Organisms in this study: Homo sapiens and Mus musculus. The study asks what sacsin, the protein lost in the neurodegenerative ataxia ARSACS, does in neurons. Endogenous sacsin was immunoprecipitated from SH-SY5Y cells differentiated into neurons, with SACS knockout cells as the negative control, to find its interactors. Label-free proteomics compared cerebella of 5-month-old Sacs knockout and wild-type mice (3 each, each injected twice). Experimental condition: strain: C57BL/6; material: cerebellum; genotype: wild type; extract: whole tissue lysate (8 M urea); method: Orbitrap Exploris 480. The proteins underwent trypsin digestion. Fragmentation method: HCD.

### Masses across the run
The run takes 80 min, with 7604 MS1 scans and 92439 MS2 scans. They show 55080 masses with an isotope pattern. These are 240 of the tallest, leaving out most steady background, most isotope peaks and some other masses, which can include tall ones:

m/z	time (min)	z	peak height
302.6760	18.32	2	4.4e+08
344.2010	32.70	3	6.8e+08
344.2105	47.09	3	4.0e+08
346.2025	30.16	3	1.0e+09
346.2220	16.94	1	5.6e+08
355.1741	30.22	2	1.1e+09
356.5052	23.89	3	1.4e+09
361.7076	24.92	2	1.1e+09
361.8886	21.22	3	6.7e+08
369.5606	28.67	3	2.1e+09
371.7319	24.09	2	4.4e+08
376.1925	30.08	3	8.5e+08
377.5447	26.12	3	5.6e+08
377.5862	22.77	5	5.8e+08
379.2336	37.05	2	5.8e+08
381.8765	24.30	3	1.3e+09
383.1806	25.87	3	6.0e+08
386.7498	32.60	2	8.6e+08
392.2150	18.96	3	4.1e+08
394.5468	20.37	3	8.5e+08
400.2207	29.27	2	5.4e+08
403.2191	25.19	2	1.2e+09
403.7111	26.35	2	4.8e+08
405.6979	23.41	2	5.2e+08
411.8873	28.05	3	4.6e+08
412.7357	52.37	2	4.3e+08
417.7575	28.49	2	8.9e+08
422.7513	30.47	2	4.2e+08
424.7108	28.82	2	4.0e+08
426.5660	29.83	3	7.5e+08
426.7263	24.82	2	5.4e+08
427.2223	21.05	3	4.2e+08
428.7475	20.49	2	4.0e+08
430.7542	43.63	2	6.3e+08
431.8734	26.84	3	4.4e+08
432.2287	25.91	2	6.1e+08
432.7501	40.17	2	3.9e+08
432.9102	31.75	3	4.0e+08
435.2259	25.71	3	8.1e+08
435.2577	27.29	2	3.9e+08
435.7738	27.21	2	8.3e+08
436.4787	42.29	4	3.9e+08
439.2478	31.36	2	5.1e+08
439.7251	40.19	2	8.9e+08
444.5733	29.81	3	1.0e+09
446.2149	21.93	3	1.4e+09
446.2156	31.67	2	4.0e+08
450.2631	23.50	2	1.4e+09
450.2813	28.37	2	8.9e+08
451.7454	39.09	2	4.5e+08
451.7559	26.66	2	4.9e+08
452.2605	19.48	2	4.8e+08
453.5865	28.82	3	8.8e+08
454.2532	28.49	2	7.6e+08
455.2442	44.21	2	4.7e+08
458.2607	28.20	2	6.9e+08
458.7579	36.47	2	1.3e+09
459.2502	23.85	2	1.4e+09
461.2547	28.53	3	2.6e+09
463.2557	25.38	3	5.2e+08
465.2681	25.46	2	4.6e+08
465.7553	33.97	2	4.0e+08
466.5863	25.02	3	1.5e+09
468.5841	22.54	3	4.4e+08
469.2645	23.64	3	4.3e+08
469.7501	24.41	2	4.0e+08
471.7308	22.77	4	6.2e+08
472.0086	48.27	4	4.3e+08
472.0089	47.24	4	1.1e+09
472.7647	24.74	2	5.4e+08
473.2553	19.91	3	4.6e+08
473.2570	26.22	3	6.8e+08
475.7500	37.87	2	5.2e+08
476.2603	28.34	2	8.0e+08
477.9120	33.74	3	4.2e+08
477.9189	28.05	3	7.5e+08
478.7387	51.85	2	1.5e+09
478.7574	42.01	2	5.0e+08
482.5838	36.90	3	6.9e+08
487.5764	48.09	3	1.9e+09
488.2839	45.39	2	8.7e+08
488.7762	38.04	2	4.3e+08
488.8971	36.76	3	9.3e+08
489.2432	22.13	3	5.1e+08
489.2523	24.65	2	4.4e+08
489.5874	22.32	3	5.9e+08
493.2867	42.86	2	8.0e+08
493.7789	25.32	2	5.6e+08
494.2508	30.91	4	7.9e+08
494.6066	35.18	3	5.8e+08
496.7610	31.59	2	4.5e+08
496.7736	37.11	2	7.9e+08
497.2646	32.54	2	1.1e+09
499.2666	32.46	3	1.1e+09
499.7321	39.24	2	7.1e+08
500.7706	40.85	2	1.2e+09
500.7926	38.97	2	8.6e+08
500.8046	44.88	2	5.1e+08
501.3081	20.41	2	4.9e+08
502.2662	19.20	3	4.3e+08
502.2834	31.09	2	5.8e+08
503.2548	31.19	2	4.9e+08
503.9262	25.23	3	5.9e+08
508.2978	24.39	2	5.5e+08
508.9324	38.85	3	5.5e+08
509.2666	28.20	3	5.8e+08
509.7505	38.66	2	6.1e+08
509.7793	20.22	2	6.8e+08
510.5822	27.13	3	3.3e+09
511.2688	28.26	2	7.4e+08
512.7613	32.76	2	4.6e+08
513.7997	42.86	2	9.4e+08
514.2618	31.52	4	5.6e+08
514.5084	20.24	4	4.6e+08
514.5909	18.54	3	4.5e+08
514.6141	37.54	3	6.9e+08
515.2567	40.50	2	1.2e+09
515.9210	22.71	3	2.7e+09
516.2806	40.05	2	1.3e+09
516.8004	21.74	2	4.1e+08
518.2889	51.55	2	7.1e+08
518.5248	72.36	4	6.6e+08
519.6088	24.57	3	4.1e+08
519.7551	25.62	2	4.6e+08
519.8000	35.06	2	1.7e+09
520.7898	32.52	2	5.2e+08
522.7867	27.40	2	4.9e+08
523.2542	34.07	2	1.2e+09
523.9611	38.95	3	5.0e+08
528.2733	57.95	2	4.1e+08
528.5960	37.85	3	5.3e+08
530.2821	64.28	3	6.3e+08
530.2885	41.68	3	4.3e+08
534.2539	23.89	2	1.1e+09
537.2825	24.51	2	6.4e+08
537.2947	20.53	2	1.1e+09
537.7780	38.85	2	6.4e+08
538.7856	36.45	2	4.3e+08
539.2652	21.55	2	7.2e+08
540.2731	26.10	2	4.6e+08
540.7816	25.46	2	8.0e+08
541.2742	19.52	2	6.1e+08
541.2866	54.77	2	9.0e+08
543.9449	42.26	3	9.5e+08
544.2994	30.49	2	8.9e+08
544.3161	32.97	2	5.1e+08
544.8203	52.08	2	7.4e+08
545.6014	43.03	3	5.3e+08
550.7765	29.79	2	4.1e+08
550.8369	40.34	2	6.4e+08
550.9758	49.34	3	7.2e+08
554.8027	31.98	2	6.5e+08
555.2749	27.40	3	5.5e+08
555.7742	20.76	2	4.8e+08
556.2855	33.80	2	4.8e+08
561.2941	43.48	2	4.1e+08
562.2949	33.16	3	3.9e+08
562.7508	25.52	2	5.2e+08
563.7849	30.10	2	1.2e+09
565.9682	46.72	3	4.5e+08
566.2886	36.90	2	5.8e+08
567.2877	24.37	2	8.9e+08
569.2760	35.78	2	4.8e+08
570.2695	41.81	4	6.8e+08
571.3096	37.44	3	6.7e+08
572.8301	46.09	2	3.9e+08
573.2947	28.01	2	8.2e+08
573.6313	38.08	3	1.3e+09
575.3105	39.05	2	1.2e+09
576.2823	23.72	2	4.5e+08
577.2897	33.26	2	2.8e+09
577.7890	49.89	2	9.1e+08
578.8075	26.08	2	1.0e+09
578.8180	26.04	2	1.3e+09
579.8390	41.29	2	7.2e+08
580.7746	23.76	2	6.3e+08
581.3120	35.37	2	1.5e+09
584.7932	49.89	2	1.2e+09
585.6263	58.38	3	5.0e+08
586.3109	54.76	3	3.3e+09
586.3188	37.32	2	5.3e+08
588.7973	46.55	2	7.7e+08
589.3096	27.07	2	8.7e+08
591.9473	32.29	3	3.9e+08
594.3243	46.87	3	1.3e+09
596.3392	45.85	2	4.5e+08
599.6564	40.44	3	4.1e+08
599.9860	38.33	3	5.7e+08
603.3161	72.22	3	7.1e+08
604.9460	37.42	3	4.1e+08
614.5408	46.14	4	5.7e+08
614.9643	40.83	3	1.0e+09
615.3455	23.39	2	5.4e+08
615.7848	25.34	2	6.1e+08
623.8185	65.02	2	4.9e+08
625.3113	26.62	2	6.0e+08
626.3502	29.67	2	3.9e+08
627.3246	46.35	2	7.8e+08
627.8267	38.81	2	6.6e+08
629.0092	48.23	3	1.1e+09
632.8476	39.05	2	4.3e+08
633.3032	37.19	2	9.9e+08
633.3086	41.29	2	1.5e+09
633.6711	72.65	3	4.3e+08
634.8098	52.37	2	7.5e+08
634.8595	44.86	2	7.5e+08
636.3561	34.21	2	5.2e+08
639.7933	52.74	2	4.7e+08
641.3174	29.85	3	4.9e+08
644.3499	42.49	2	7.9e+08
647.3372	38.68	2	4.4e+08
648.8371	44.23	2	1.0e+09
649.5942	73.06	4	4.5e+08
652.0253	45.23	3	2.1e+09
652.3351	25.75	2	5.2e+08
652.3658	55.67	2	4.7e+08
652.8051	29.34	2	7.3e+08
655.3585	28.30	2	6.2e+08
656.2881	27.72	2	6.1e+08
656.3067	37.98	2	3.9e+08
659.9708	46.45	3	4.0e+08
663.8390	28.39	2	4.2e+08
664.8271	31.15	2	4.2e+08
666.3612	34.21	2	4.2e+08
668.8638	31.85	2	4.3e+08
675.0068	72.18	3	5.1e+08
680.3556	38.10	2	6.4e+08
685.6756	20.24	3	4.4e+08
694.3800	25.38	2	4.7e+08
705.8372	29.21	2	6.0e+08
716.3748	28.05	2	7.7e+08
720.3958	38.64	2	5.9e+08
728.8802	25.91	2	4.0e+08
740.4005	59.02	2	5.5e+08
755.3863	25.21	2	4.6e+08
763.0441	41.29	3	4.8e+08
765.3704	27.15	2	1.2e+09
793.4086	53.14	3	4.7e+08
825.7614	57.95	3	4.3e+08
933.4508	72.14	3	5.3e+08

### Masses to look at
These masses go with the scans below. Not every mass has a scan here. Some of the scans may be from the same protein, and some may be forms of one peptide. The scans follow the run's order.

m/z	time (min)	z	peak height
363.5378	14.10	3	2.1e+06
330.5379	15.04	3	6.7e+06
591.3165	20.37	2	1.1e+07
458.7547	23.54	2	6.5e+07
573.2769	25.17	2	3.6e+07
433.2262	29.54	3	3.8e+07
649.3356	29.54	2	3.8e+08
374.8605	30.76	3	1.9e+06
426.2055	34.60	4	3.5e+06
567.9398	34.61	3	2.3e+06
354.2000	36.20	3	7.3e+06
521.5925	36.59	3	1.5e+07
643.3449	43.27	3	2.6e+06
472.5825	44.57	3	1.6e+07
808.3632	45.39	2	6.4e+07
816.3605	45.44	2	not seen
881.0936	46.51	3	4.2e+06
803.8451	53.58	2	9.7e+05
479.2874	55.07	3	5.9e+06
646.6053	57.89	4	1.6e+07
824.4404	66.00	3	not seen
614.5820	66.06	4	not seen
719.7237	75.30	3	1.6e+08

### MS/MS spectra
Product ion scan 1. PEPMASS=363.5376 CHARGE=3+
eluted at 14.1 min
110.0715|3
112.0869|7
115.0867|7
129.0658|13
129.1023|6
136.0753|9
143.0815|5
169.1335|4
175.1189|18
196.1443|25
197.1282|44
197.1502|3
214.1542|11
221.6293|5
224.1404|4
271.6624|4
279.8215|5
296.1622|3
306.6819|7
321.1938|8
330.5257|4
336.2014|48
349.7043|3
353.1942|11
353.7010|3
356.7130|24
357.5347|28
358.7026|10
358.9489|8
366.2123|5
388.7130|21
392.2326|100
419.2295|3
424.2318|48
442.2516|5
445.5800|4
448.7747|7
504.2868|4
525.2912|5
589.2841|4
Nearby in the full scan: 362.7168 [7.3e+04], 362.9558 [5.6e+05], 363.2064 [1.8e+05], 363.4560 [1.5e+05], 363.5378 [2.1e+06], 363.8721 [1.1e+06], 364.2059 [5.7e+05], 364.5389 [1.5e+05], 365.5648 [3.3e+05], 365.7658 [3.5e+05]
Ions assigned: y1+ +R = 175.1189 | y5++ = 353.1942 | y6++ +A = 388.7130 | y7++ +A = 424.2318 | y3-NH3+ = 442.2516 | y3-NH3++ = 221.6293 | y4-NH3+ = 589.2841 | y5-CH4SO++ = 321.1938 | y6-CH4SO++ = 356.7130 | y7-CH4SO++ = 392.2326 | b2-H2O+ = 224.1404 | b3-NH3+ = 296.1622 | b4-H2O+ = 366.2123 | a2+ = 214.1542 | precursor-H2O+++ = 357.5347 | immonium R-NH3 = 112.0869
Putative peptide: QIAAVM[+15.9949]QRR
Probability correct: 99%

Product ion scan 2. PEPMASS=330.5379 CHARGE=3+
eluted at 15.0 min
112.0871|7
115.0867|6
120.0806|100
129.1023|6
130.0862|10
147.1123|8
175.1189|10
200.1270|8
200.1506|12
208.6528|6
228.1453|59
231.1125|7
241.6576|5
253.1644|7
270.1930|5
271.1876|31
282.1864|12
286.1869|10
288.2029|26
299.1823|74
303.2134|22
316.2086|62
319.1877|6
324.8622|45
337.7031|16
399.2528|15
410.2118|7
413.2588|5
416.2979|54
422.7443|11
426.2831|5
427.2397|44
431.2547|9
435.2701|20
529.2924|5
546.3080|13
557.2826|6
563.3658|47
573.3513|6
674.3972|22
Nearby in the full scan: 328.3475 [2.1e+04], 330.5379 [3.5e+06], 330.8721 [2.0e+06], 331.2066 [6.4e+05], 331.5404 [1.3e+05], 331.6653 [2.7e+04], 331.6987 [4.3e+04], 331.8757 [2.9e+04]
Ions assigned: y1+ +K = 147.1123 | y2+ +R = 303.2134 | y3+ +L = 416.2979 | y3++ = 208.6528 | y4+ +F = 563.3658 | y4++ = 282.1864 | b2+ +RA = 228.1453 | b3+ +A = 299.1823 | b4+ +Q = 427.2397 | y1-H2O+ = 129.1023 | y1-NH3+ = 130.0862 | y2-NH3+ = 286.1869 | y5-NH3+ = 674.3972 | y5-NH3++ = 337.7031 | b4-NH3+ = 410.2118 | b5-NH3+ = 557.2826 | a2+ = 200.1506 | a3+ = 271.1876 | precursor-NH3+++ = 324.8622 | LR internal = 270.1930 | immonium R-NH3 = 112.0871 | immonium F = 120.0806
Putative peptide: RAAQFLRK
Probability correct: 99%

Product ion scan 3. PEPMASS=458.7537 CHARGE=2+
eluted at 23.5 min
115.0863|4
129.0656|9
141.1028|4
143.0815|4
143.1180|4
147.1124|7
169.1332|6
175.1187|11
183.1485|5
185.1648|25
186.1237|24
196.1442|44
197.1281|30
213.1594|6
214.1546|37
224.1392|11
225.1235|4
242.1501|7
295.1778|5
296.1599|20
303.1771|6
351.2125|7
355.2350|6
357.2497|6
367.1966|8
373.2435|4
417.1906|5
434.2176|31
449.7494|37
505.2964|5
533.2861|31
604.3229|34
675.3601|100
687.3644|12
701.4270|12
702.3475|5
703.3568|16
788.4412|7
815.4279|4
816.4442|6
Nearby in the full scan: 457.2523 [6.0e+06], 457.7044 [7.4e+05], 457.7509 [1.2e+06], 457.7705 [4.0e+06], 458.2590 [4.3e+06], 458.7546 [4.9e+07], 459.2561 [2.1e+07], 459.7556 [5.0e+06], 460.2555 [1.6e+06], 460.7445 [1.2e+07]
Ions assigned: y1+ +R = 175.1187 | y2+ +Q = 303.1771 | y3+ +M = 434.2176 | y4+ +V = 533.2861 | y5+ +A = 604.3229 | y6+ +A = 675.3601 | y7+ +I = 788.4412 | b2+ +QI = 242.1501 | y3-NH3+ = 417.1906 | b2-H2O+ = 224.1392 | b2-NH3+ = 225.1235 | b3-H2O+ = 295.1778 | b3-NH3+ = 296.1599 | b4-NH3+ = 367.1966 | a2+ = 214.1546 | precursor-H2O++ = 449.7494 | AA-CO internal = 115.0863 | AA internal = 143.0815 | IAAV internal = 355.2350
Putative peptide: QIAAVMQR
Probability correct: 99%

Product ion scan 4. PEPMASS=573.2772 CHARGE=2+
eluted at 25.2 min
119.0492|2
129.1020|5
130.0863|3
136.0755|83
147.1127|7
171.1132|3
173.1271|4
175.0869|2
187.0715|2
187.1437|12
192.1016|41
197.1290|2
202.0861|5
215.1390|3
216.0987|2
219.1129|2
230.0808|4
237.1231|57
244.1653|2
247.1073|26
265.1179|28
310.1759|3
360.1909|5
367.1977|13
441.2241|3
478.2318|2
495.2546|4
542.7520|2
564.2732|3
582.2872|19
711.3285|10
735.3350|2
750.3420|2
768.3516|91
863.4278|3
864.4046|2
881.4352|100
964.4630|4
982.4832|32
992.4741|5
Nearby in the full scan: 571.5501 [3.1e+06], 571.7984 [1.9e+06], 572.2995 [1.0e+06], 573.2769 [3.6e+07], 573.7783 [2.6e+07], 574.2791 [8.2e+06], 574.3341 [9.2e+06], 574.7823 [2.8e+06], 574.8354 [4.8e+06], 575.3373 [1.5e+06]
Ions assigned: y1+ +K = 147.1127 | y2+ +Y = 310.1759 | y3+ +G = 367.1977 | y4+ +Q = 495.2546 | y5+ +S = 582.2872 | y6+ +E = 711.3285 | y7+ +G = 768.3516 | y8+ +L = 881.4352 | y8++ = 441.2241 | y9+ +T = 982.4832 | b2+ +YT = 265.1179 | y1-H2O+ = 129.1020 | y1-NH3+ = 130.0863 | y4-NH3+ = 478.2318 | y7-H2O+ = 750.3420 | y8-H2O+ = 863.4278 | y8-NH3+ = 864.4046 | b2-H2O+ = 247.1073 | b3-H2O+ = 360.1909 | a2+ = 237.1231 | LG internal = 171.1132 | GE internal = 187.0715 | TL-CO internal = 187.1437 | TL-H2O internal = 197.1290 | TL internal = 215.1390 | SQ internal = 216.0987 | immonium Y = 136.0755
Putative peptide: YTLGESQGYK
Probability correct: 99%

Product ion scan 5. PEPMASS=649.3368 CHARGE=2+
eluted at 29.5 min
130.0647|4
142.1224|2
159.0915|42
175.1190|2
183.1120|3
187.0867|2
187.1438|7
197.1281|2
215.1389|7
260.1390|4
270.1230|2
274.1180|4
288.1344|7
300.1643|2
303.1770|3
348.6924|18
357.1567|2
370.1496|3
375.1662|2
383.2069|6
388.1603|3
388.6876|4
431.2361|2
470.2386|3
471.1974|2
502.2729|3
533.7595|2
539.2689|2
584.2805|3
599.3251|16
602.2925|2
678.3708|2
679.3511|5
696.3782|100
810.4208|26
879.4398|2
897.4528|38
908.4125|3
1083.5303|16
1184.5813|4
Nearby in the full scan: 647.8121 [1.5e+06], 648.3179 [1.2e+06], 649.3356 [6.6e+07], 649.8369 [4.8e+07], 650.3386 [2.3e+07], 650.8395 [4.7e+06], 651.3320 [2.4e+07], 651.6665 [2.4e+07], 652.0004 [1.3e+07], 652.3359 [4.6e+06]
Ions assigned: y1+ +R = 175.1190 | y3+ +GA = 303.1770 | y4+ +Q = 431.2361 | y5+ +A = 502.2729 | y6+ +P = 599.3251 | y6++ = 300.1643 | y7+ +P = 696.3782 | y7++ = 348.6924 | y8+ +N = 810.4208 | y9+ +S = 897.4528 | y10+ +W = 1083.5303 | y11+ +T = 1184.5813 | b2+ +IT = 215.1389 | b5+ +WSN = 602.2925 | y7-NH3+ = 679.3511 | y9-H2O+ = 879.4398 | y10-NH3++ = 533.7595 | b2-H2O+ = 197.1281 | b3-H2O+ = 383.2069 | b4-H2O+ = 470.2386 | b5-H2O+ = 584.2805 | a2+ = 187.1438 | TW-CO internal = 260.1390 | TW-H2O internal = 270.1230 | WS internal = 274.1180 | TW internal = 288.1344 | TWS-H2O internal = 357.1567 | WSN-H2O internal = 370.1496 | TWS internal = 375.1662 | WSN internal = 388.1603 | immonium W = 159.0915
Putative peptide: ITWSNPPAQGAR
Probability correct: 99%

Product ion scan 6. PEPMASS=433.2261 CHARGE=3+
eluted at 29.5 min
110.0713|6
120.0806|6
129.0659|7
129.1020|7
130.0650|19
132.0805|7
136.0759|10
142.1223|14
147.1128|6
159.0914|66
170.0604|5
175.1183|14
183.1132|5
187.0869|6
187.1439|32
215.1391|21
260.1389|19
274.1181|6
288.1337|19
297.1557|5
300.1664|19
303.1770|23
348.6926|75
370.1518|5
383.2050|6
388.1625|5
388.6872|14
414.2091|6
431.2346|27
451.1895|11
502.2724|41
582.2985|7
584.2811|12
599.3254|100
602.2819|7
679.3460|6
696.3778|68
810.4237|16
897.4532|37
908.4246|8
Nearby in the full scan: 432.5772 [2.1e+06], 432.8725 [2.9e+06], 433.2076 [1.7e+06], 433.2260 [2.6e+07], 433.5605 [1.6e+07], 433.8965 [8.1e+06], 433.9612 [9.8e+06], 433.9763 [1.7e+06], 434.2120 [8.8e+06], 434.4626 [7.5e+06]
Same neutral mass as scan 5, in a different charge state and at about the same time. The peaks in common include scan 5's y4+, y5+, y6+, y6++, y7+, y7++, y8+ and y9+.
Ions assigned: y1+ +R = 175.1183 | y3+ +GA = 303.1770 | y4+ +Q = 431.2346 | y5+ +A = 502.2724 | y6+ +P = 599.3254 | y6++ = 300.1664 | y7+ +P = 696.3778 | y7++ = 348.6926 | y8+ +N = 810.4237 | y9+ +S = 897.4532 | b2+ +IT = 215.1391 | y4-NH3+ = 414.2091 | y6-NH3+ = 582.2985 | y7-NH3+ = 679.3460 | b3-H2O+ = 383.2050 | b5-H2O+ = 584.2811 | a2+ = 187.1439 | GA internal = 129.0659 | TW-CO internal = 260.1389 | WS internal = 274.1181 | TW internal = 288.1337 | PAQ internal = 297.1557 | WSN-H2O internal = 370.1518 | WSN internal = 388.1625 | immonium W = 159.0914
Putative peptide: ITWSNPPAQGAR
Probability correct: 99%

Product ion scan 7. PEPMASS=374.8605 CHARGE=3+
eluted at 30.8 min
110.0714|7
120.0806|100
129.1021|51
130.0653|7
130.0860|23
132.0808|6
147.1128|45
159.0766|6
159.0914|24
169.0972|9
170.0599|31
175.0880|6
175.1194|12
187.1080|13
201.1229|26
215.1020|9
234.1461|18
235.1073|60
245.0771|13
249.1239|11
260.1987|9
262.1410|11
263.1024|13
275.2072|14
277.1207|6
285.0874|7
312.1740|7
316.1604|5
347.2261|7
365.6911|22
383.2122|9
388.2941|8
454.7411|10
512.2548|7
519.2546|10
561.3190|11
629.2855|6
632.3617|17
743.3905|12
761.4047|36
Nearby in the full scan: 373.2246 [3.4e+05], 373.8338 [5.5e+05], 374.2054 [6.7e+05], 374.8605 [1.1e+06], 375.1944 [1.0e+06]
Ions assigned: y1+ +K = 147.1128 | y2+ +K = 275.2072 | y3+ +I = 388.2941 | y5+ +DE = 632.3617 | y6+ +E = 761.4047 | y7++ +F = 454.7411 | y8++ +D = 512.2548 | b2+ +VD = 215.1020 | y1-H2O+ = 129.1021 | y1-NH3+ = 130.0860 | y6-H2O+ = 743.3905 | a2+ = 187.1080 | DF-CO internal = 235.1073 | ED internal = 245.0771 | FE-CO internal = 249.1239 | DF internal = 263.1024 | FE internal = 277.1207 | immonium F = 120.0806
Putative peptide: VDFEDEIKK
Probability correct: 99%

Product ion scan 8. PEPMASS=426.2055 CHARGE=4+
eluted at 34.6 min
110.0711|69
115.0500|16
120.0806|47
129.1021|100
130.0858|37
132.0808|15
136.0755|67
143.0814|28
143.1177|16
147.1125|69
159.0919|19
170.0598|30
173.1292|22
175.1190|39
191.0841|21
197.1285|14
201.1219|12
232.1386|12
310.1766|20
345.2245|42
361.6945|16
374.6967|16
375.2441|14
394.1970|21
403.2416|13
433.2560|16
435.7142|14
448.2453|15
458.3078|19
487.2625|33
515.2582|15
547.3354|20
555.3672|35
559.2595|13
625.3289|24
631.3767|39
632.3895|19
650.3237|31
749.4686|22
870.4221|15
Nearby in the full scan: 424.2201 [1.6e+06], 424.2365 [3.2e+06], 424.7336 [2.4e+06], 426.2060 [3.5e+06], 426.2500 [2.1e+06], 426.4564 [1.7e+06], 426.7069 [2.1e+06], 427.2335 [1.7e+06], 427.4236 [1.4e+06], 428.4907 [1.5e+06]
Ions assigned: y1+ +K = 147.1125 | y6+ = 870.4221 | y6++ = 435.7142 | y12+++ = 515.2582 | y1-H2O+ = 129.1021 | y1-NH3+ = 130.0858 | immonium H = 110.0711 | immonium W = 159.0919
Putative peptide: ASC[+57.0215]ALETVWEDRHK
Probability correct: 60%

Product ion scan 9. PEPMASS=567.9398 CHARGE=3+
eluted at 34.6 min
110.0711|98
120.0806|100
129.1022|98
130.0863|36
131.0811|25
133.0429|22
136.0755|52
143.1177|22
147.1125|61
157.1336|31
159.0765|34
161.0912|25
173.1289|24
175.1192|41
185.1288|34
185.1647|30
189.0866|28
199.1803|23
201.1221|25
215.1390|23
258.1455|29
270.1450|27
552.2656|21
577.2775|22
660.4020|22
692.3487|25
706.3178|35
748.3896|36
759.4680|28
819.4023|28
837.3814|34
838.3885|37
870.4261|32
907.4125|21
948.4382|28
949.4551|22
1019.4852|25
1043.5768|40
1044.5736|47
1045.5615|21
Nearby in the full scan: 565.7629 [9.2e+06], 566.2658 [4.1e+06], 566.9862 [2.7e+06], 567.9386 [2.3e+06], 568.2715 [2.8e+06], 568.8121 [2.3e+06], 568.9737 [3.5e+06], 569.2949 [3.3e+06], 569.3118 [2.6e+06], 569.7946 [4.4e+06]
Ions assigned: y1+ +K = 147.1125 | y6+ = 870.4261 | y11++ = 692.3487 | b2+ +AS = 159.0765 | y1-H2O+ = 129.1022 | y1-NH3+ = 130.0863 | a2+ = 131.0811 | immonium H = 110.0711 | immonium C(cam) = 133.0429
Putative peptide: ASC[+57.0215]ALETVWEDRHK
Probability correct: 90%

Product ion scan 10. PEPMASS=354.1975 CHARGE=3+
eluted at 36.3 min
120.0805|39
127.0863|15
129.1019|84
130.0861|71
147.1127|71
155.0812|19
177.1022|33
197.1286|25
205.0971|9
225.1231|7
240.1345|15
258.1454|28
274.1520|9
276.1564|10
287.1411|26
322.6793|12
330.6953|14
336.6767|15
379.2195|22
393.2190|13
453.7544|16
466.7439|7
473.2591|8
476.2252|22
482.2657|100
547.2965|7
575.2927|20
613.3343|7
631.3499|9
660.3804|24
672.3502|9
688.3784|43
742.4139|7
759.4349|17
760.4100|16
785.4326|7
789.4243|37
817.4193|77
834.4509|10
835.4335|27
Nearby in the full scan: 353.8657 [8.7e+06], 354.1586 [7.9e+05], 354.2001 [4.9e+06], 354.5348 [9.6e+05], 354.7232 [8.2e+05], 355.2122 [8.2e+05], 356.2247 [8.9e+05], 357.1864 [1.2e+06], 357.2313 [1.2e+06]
Ions assigned: y1+ +K = 147.1127 | y2+ +E = 276.1564 | y6+ = 759.4349 | y7++ +F = 453.7544 | y8++ +G = 482.2657 | b2+ +PG = 155.0812 | b5++ +FDR = 287.1411 | b6+ +V = 672.3502 | b6++ = 336.6767 | b7+ +L = 785.4326 | b7++ = 393.2190 | y1-H2O+ = 129.1019 | y1-NH3+ = 130.0861 | y2-H2O+ = 258.1454 | y6-NH3+ = 742.4139 | y8-H2O++ = 473.2591 | a2+ = 127.0863 | a3+ = 274.1520 | GF-CO internal = 177.1022 | GF internal = 205.0971 | GFDR internal = 476.2252 | immonium F = 120.0805
Putative peptide: PGFDRVLEK
Probability correct: 99%

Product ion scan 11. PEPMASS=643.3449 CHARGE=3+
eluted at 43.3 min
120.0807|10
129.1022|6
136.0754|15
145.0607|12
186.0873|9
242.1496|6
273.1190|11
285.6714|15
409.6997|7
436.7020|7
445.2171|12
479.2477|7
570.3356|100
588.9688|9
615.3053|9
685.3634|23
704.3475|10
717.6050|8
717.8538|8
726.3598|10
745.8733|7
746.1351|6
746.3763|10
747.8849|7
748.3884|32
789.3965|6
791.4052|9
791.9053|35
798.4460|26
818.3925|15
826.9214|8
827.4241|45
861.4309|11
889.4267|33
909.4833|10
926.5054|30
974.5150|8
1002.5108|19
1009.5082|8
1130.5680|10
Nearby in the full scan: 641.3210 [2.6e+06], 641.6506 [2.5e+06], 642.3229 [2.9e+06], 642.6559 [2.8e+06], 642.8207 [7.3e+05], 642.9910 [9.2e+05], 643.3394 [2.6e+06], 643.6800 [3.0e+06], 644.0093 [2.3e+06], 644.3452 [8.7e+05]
Ions assigned: y5+ = 570.3356 | y5++ = 285.6714 | y6+ +D = 685.3634 | y7+ +L = 798.4460 | y8+ +Q = 926.5054 | b6+ = 704.3475 | b7+ +N = 818.3925 | b7++ = 409.6997 | b8+ +A = 889.4267 | b8++ = 445.2171 | b9+ +L = 1002.5108 | b10+ +Q = 1130.5680 | y8-NH3+ = 909.4833 | b8-NH3++ = 436.7020 | a8+ = 861.4309 | a9+ = 974.5150 | NA internal = 186.0873 | LQ internal = 242.1496 | immonium Y = 136.0754
Putative peptide: YNRNGVNALQLDPALNR
Probability correct: 90%

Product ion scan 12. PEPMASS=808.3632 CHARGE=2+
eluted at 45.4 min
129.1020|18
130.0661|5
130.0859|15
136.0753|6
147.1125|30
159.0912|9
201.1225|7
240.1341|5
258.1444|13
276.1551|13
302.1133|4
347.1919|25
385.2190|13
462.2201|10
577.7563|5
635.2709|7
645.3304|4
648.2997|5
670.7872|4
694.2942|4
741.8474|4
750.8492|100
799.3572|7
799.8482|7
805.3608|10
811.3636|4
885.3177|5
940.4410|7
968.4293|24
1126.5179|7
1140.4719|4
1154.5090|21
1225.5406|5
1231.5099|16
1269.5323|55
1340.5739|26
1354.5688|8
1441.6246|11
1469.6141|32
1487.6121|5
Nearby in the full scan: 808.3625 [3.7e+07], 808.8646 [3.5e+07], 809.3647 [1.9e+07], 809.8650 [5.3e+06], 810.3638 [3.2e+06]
Ions assigned: y1+ +K = 147.1125 | y2+ +E = 276.1551 | y3+ +A = 347.1919 | y4+ +D = 462.2201 | y5+ +W = 648.2997 | y6+ +Y = 811.3636 | y9+ +PYC[+57.0215] = 1231.5099 | y11++ +IR = 750.8492 | b3+ +DIR = 385.2190 | b5+ +PY = 645.3304 | b6+ +C[+57.0215] = 805.3608 | b7+ +Y = 968.4293 | b8+ +W = 1154.5090 | b8++ = 577.7563 | b9+ +D = 1269.5323 | b9++ = 635.2709 | b10+ +A = 1340.5739 | b10++ = 670.7872 | b11+ +E = 1469.6141 | y1-H2O+ = 129.1020 | y1-NH3+ = 130.0859 | y2-H2O+ = 258.1444 | y11-H2O++ = 741.8474 | a2+ = 201.1225 | a8+ = 1126.5179 | a11+ = 1441.6246 | precursor-H2O++ = 799.3572 | precursor-NH3++ = 799.8482 | WD internal = 302.1133 | PYC[+57.0215]YWD internal = 885.3177 | immonium Y = 136.0753 | immonium W = 159.0912
Putative peptide: DIRPYC[+57.0215]YWDAEK
Probability correct: 99%

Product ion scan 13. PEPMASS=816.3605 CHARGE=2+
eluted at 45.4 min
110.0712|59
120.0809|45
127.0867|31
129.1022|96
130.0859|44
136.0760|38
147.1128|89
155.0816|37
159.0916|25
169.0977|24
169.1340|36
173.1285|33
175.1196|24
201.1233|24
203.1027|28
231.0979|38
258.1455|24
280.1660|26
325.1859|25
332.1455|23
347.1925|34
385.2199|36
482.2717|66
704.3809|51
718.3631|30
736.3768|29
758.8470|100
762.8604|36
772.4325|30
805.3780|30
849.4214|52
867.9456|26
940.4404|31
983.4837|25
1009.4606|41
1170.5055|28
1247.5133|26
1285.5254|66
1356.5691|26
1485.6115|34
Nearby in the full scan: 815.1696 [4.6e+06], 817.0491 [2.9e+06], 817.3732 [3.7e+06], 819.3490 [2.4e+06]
Relative to scan 12, this peptide measures about 15.99 Da heavier. Shared peaks include that scan's b3+, y1+ and y3+. Moved by the same mass: that scan's b8+ to 1170.5055, b9+ to 1285.5254, b10+ to 1356.5691, b11+ to 1485.6115, y9+ to 1247.5133.
Ions assigned: y1+ +K = 147.1128 | y3+ +AE = 347.1925 | y9+ = 1247.5133 | y11++ +IR = 758.8470 | b3+ +DIR = 385.2199 | b4+ +P = 482.2717 | b8+ = 1170.5055 | b9+ +D = 1285.5254 | b10+ +A = 1356.5691 | b11+ +E = 1485.6115 | y1-H2O+ = 129.1022 | y1-NH3+ = 130.0859 | y2-H2O+ = 258.1455 | a2+ = 201.1233 | immonium Y = 136.0760 | immonium W = 159.0916
Putative peptide: DIRPYC[+57.0215]YW[+15.9949]DAEK
Probability correct: 70%

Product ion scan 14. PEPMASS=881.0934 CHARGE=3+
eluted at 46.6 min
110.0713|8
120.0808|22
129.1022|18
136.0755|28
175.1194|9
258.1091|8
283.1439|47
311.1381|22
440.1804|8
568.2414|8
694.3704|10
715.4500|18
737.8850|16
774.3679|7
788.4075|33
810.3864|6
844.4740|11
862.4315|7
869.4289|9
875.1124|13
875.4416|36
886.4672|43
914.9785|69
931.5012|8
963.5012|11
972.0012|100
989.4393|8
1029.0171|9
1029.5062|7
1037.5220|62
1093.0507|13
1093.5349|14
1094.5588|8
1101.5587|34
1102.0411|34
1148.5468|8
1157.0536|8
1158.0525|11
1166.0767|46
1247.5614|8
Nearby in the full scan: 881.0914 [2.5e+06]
Ions assigned: y1+ +R = 175.1194 | y7+ = 715.4500 | y13++ = 694.3704 | y14++ +S = 737.8850 | y15++ +T = 788.4075 | y17++ +PV = 886.4672 | y18++ +G = 914.9785 | y19++ +N = 972.0012 | y20++ +M = 1037.5220 | y21++ +Q = 1101.5587 | y22++ +E = 1166.0767 | b2+ +FY = 311.1381 | b3+ +E = 440.1804 | b4+ +Q = 568.2414 | y19-NH3++ = 963.5012 | y20-NH3++ = 1029.0171 | y21-NH3++ = 1093.0507 | y22-H2O++ = 1157.0536 | a2+ = 283.1439 | EQ internal = 258.1091 | immonium F = 120.0808 | immonium Y = 136.0755
Putative peptide: FYEQMNGPVTSGSRQEN[+0.9840]GASVILR
Probability correct: 80%

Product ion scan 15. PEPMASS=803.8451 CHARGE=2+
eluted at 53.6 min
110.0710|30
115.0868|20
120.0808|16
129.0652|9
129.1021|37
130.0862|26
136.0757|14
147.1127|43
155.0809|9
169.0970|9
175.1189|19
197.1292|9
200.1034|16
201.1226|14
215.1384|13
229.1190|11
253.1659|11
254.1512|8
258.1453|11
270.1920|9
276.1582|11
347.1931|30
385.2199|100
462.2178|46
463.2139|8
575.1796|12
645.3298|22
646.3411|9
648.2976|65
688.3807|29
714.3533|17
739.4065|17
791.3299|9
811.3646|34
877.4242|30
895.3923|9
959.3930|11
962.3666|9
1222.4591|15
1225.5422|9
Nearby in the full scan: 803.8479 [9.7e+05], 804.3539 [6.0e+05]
Relative to scan 12, the neutral mass is about 9.04 Da lighter. The peaks in common include scan 12's b3+, b5+, y1+, y2+, y3+, y4+, y5+ and y6+. Moved by the same mass: scan 12's b7+ to 959.3930, y9+ to 1222.4591.
Ions assigned: y1+ +K = 147.1127 | y2+ +E = 276.1582 | y3+ +A = 347.1931 | y4+ +D = 462.2178 | y5+ +W = 648.2976 | y6+ +Y = 811.3646 | y7+ +C[+47.9847] = 962.3666 | y9+ +PY = 1222.4591 | b2+ +DI = 229.1190 | b3+ +R = 385.2199 | b5+ +PY = 645.3298 | b7+ +C[+47.9847]Y = 959.3930 | y1-H2O+ = 129.1021 | y1-NH3+ = 130.0862 | y2-H2O+ = 258.1453 | a2+ = 201.1226 | IR internal = 270.1920 | PYC[+47.9847]Y internal = 575.1796 | immonium Y = 136.0757
Putative peptide: DIRPYC[+47.9847]YWDAEK
Probability correct: 90%

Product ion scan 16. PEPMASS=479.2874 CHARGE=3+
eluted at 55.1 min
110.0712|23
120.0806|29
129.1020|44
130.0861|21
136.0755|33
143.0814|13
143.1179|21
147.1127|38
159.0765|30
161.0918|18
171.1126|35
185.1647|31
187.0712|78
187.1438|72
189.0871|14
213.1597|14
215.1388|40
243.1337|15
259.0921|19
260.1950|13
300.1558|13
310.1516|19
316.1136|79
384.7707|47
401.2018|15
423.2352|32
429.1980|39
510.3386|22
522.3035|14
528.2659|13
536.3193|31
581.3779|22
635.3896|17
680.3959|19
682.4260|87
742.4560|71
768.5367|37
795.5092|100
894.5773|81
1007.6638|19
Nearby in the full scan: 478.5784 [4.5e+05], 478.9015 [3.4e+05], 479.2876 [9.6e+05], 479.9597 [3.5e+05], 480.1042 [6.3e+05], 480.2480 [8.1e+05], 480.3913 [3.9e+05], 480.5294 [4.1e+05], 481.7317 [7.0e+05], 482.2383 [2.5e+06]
Ions assigned: y1+ +K = 147.1127 | y2+ +L = 260.1950 | y3++ +I = 187.1438 | y4+ +H = 510.3386 | y5+ +A = 581.3779 | y6+ +T = 682.4260 | y7+ +I = 795.5092 | y8+ +V = 894.5773 | y9+ +I = 1007.6638 | b2+ +IG = 171.1126 | b3+ +E = 300.1558 | b4+ +E = 429.1980 | y1-H2O+ = 129.1020 | y1-NH3+ = 130.0861 | a2+ = 143.1179 | a4+ = 401.2018 | GE-CO internal = 159.0765 | IV-CO internal = 185.1647 | GE internal = 187.0712 | IV internal = 213.1597 | IT internal = 215.1388 | EI internal = 243.1337 | EE internal = 259.0921 | TAH internal = 310.1516 | GEE internal = 316.1136 | ITAH internal = 423.2352 | immonium H = 110.0712
Putative peptide: IGEEIVITAHILK
Probability correct: 99%

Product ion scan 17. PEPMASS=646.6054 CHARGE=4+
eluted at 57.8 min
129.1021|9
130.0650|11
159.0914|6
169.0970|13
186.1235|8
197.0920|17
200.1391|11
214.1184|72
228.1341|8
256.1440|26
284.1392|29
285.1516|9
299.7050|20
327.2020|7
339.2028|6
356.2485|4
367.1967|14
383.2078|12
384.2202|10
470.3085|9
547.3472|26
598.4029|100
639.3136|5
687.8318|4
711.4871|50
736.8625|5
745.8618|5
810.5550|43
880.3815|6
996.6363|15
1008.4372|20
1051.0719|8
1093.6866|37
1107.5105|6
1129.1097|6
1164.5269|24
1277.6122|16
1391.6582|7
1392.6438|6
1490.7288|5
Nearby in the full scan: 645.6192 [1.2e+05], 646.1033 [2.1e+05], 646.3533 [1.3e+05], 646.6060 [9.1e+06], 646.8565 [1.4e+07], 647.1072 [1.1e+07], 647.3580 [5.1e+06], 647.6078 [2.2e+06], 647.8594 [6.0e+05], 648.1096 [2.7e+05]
Ions assigned: y5+ = 598.4029 | y5++ = 299.7050 | y5+++ = 200.1391 | y6+ +L = 711.4871 | y6++ = 356.2485 | y7+ +V = 810.5550 | y8+ +W = 996.6363 | y9+ +P = 1093.6866 | y9++ = 547.3472 | y20++ = 1129.1097 | b2+ +VN = 214.1184 | b3+ +L = 327.2020 | b4+ +G = 384.2202 | b14+ = 1490.7288 | b14++ = 745.8618 | y1-H2O+ = 129.1021 | b2-NH3+ = 197.0920 | b4-NH3+ = 367.1967 | b14-H2O++ = 736.8625 | a2+ = 186.1235 | NL internal = 228.1341 | PW-CO internal = 256.1440 | PW internal = 284.1392 | PWV internal = 383.2078 | immonium W = 159.0914
Putative peptide: VNLGVGAYRTDESQPWVLPVVRK
Probability correct: 90%

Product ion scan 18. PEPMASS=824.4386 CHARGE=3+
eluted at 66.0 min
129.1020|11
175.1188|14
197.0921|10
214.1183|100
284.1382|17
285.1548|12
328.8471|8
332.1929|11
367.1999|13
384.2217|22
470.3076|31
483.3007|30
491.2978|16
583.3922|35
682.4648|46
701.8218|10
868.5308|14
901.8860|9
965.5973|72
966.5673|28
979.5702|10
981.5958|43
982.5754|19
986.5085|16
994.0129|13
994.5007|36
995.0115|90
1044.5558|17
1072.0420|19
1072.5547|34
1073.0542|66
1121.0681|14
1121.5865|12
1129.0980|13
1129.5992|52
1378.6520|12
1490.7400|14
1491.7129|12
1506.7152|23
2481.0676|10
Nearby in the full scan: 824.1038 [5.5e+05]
Ions assigned: y1+ +R = 175.1188 | y4+ +PVV = 470.3076 | y5+ +L = 583.3922 | y6+ +V = 682.4648 | y7+ +W = 868.5308 | y8+ +P[+15.9949] = 981.5958 | y8++ = 491.2978 | y17++ = 995.0115 | y18++ +V = 1044.5558 | y19++ +G = 1073.0542 | y20++ +L = 1129.5992 | b2+ +VN = 214.1183 | b4+ +LG = 384.2217 | b5+ +V = 483.3007 | b14+ = 1490.7400 | y17-NH3++ = 986.5085 | y20-NH3++ = 1121.0681 | b2-NH3+ = 197.0921 | b4-NH3+ = 367.1999 | NLG internal = 285.1548
Putative peptide: VNLGVGAYRTDESQP[+15.9949]WVLPVVR
Probability correct: 25%
Also possible: VNLGVGAYRTDESQPW[+15.9949]VLPVVR, 10%

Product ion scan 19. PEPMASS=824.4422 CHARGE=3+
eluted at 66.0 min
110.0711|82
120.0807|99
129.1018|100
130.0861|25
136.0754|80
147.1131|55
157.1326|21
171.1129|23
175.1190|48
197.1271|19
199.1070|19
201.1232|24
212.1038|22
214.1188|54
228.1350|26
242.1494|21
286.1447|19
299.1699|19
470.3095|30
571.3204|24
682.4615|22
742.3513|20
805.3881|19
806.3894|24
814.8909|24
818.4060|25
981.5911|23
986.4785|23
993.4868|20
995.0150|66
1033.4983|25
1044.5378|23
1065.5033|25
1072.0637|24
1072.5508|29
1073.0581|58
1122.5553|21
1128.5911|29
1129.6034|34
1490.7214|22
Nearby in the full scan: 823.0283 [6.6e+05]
Ions assigned: y1+ +R = 175.1190 | y4+ +PVV = 470.3095 | y6+ +VL = 682.4615 | y8+ +PW[+15.9949] = 981.5911 | y17++ = 995.0150 | y19++ +GV = 1073.0581 | y20++ +L = 1129.6034 | b2+ +VN = 214.1188 | b14+ = 1490.7214 | VGA internal = 228.1350 | immonium Y = 136.0754
Putative peptide: VNLGVGAYRTDESQPW[+15.9949]VLPVVR
Probability correct: 30%
Also possible: VNLGVGAYRTDESQP[+15.9949]WVLPVVR, 10%

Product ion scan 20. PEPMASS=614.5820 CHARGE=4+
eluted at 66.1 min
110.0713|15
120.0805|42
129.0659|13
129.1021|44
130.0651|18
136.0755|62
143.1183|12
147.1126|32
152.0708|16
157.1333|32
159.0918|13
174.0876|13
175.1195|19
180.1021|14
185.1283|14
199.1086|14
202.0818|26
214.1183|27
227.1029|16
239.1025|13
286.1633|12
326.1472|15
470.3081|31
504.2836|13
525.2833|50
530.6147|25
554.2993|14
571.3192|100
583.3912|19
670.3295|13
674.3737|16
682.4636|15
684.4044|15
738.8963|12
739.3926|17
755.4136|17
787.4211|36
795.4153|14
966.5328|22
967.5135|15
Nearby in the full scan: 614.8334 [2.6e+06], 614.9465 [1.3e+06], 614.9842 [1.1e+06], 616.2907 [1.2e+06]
Against scan 17, this peptide measures about 128.09 Da lighter. Shared peaks include that scan's b2+. Shifted by that mass: scan 17's y5+ to 470.3081 (y4+ here), y6+ to 583.3912 (y5+ here), y7+ to 682.4636 (y6+ here).
Ions assigned: y1+ +R = 175.1195 | y4+ +PVV = 470.3081 | y5+ +L = 583.3912 | y6+ +V = 682.4636 | b2+ +VN = 214.1183 | immonium Y = 136.0755 | immonium W = 159.0918
Putative peptide: VNLGVGAYRTDESQPWVLPVVR
Probability correct: 60%

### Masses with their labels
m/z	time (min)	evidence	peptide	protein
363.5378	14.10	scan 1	QIAAVM[+15.9949]QRR	Got1
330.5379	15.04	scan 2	RAAQFLRK	Cyfip2 (or a close relative)
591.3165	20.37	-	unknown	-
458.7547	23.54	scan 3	QIAAVMQR	Got1
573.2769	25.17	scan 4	YTLGESQGYK	Lta4h
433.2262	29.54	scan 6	ITWSNPPAQGAR	Got1
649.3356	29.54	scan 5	ITWSNPPAQGAR	Got1
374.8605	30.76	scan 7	VDFEDEIKK	Wdr48
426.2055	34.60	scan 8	ASC[+57.0215]ALETVWEDRHK (uncertain)	Eef1d (or a close relative), if the peptide is right
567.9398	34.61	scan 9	ASC[+57.0215]ALETVWEDRHK	Eef1d (or a close relative)
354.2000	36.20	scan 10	PGFDRVLEK	Acot13
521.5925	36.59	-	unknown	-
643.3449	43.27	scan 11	YNRNGVNALQLDPALNR	Wdr48
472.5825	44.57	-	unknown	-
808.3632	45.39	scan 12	DIRPYC[+57.0215]YWDAEK	Got1
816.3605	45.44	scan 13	DIRPYC[+57.0215]YW[+15.9949]DAEK (uncertain)	Got1, if the peptide is right
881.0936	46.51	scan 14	FYEQMNGPVTSGSRQEN[+0.9840]GASVILR (uncertain)	Eef1d (or a close relative), if the peptide is right
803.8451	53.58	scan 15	DIRPYC[+47.9847]YWDAEK	Got1
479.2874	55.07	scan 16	IGEEIVITAHILK	Acot13
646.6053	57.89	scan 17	VNLGVGAYRTDESQPWVLPVVRK	Got1
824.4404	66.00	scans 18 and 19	VNLGVGAYRTDESQPW[+15.9949]VLPVVR (only a guess)	Got1, if the peptide is right
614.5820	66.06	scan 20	VNLGVGAYRTDESQPWVLPVVR (uncertain)	Got1, if the peptide is right
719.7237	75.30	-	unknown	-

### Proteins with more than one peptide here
- Scans 1, 3, 5, 6, 12, 15 and 17: 5 peptides of Aspartate aminotransferase, cytoplasmic (Got1, P05201). These scans cover residues 34-56, 155-166, 208-216 and 294-305 of its 413 residues. Scans 13, 18, 19 and 20 may belong here too.
- Scans 7 and 11: 2 peptides of WD repeat-containing protein 48 (Wdr48, Q8BH57). These scans cover residues 28-44 and 401-409 of its 676 residues.
- Scans 10 and 16: 2 peptides of Acyl-coenzyme A thioesterase 13 (Acot13, Q9CQR4). These scans cover residues 19-27 and 96-108 of its 140 residues.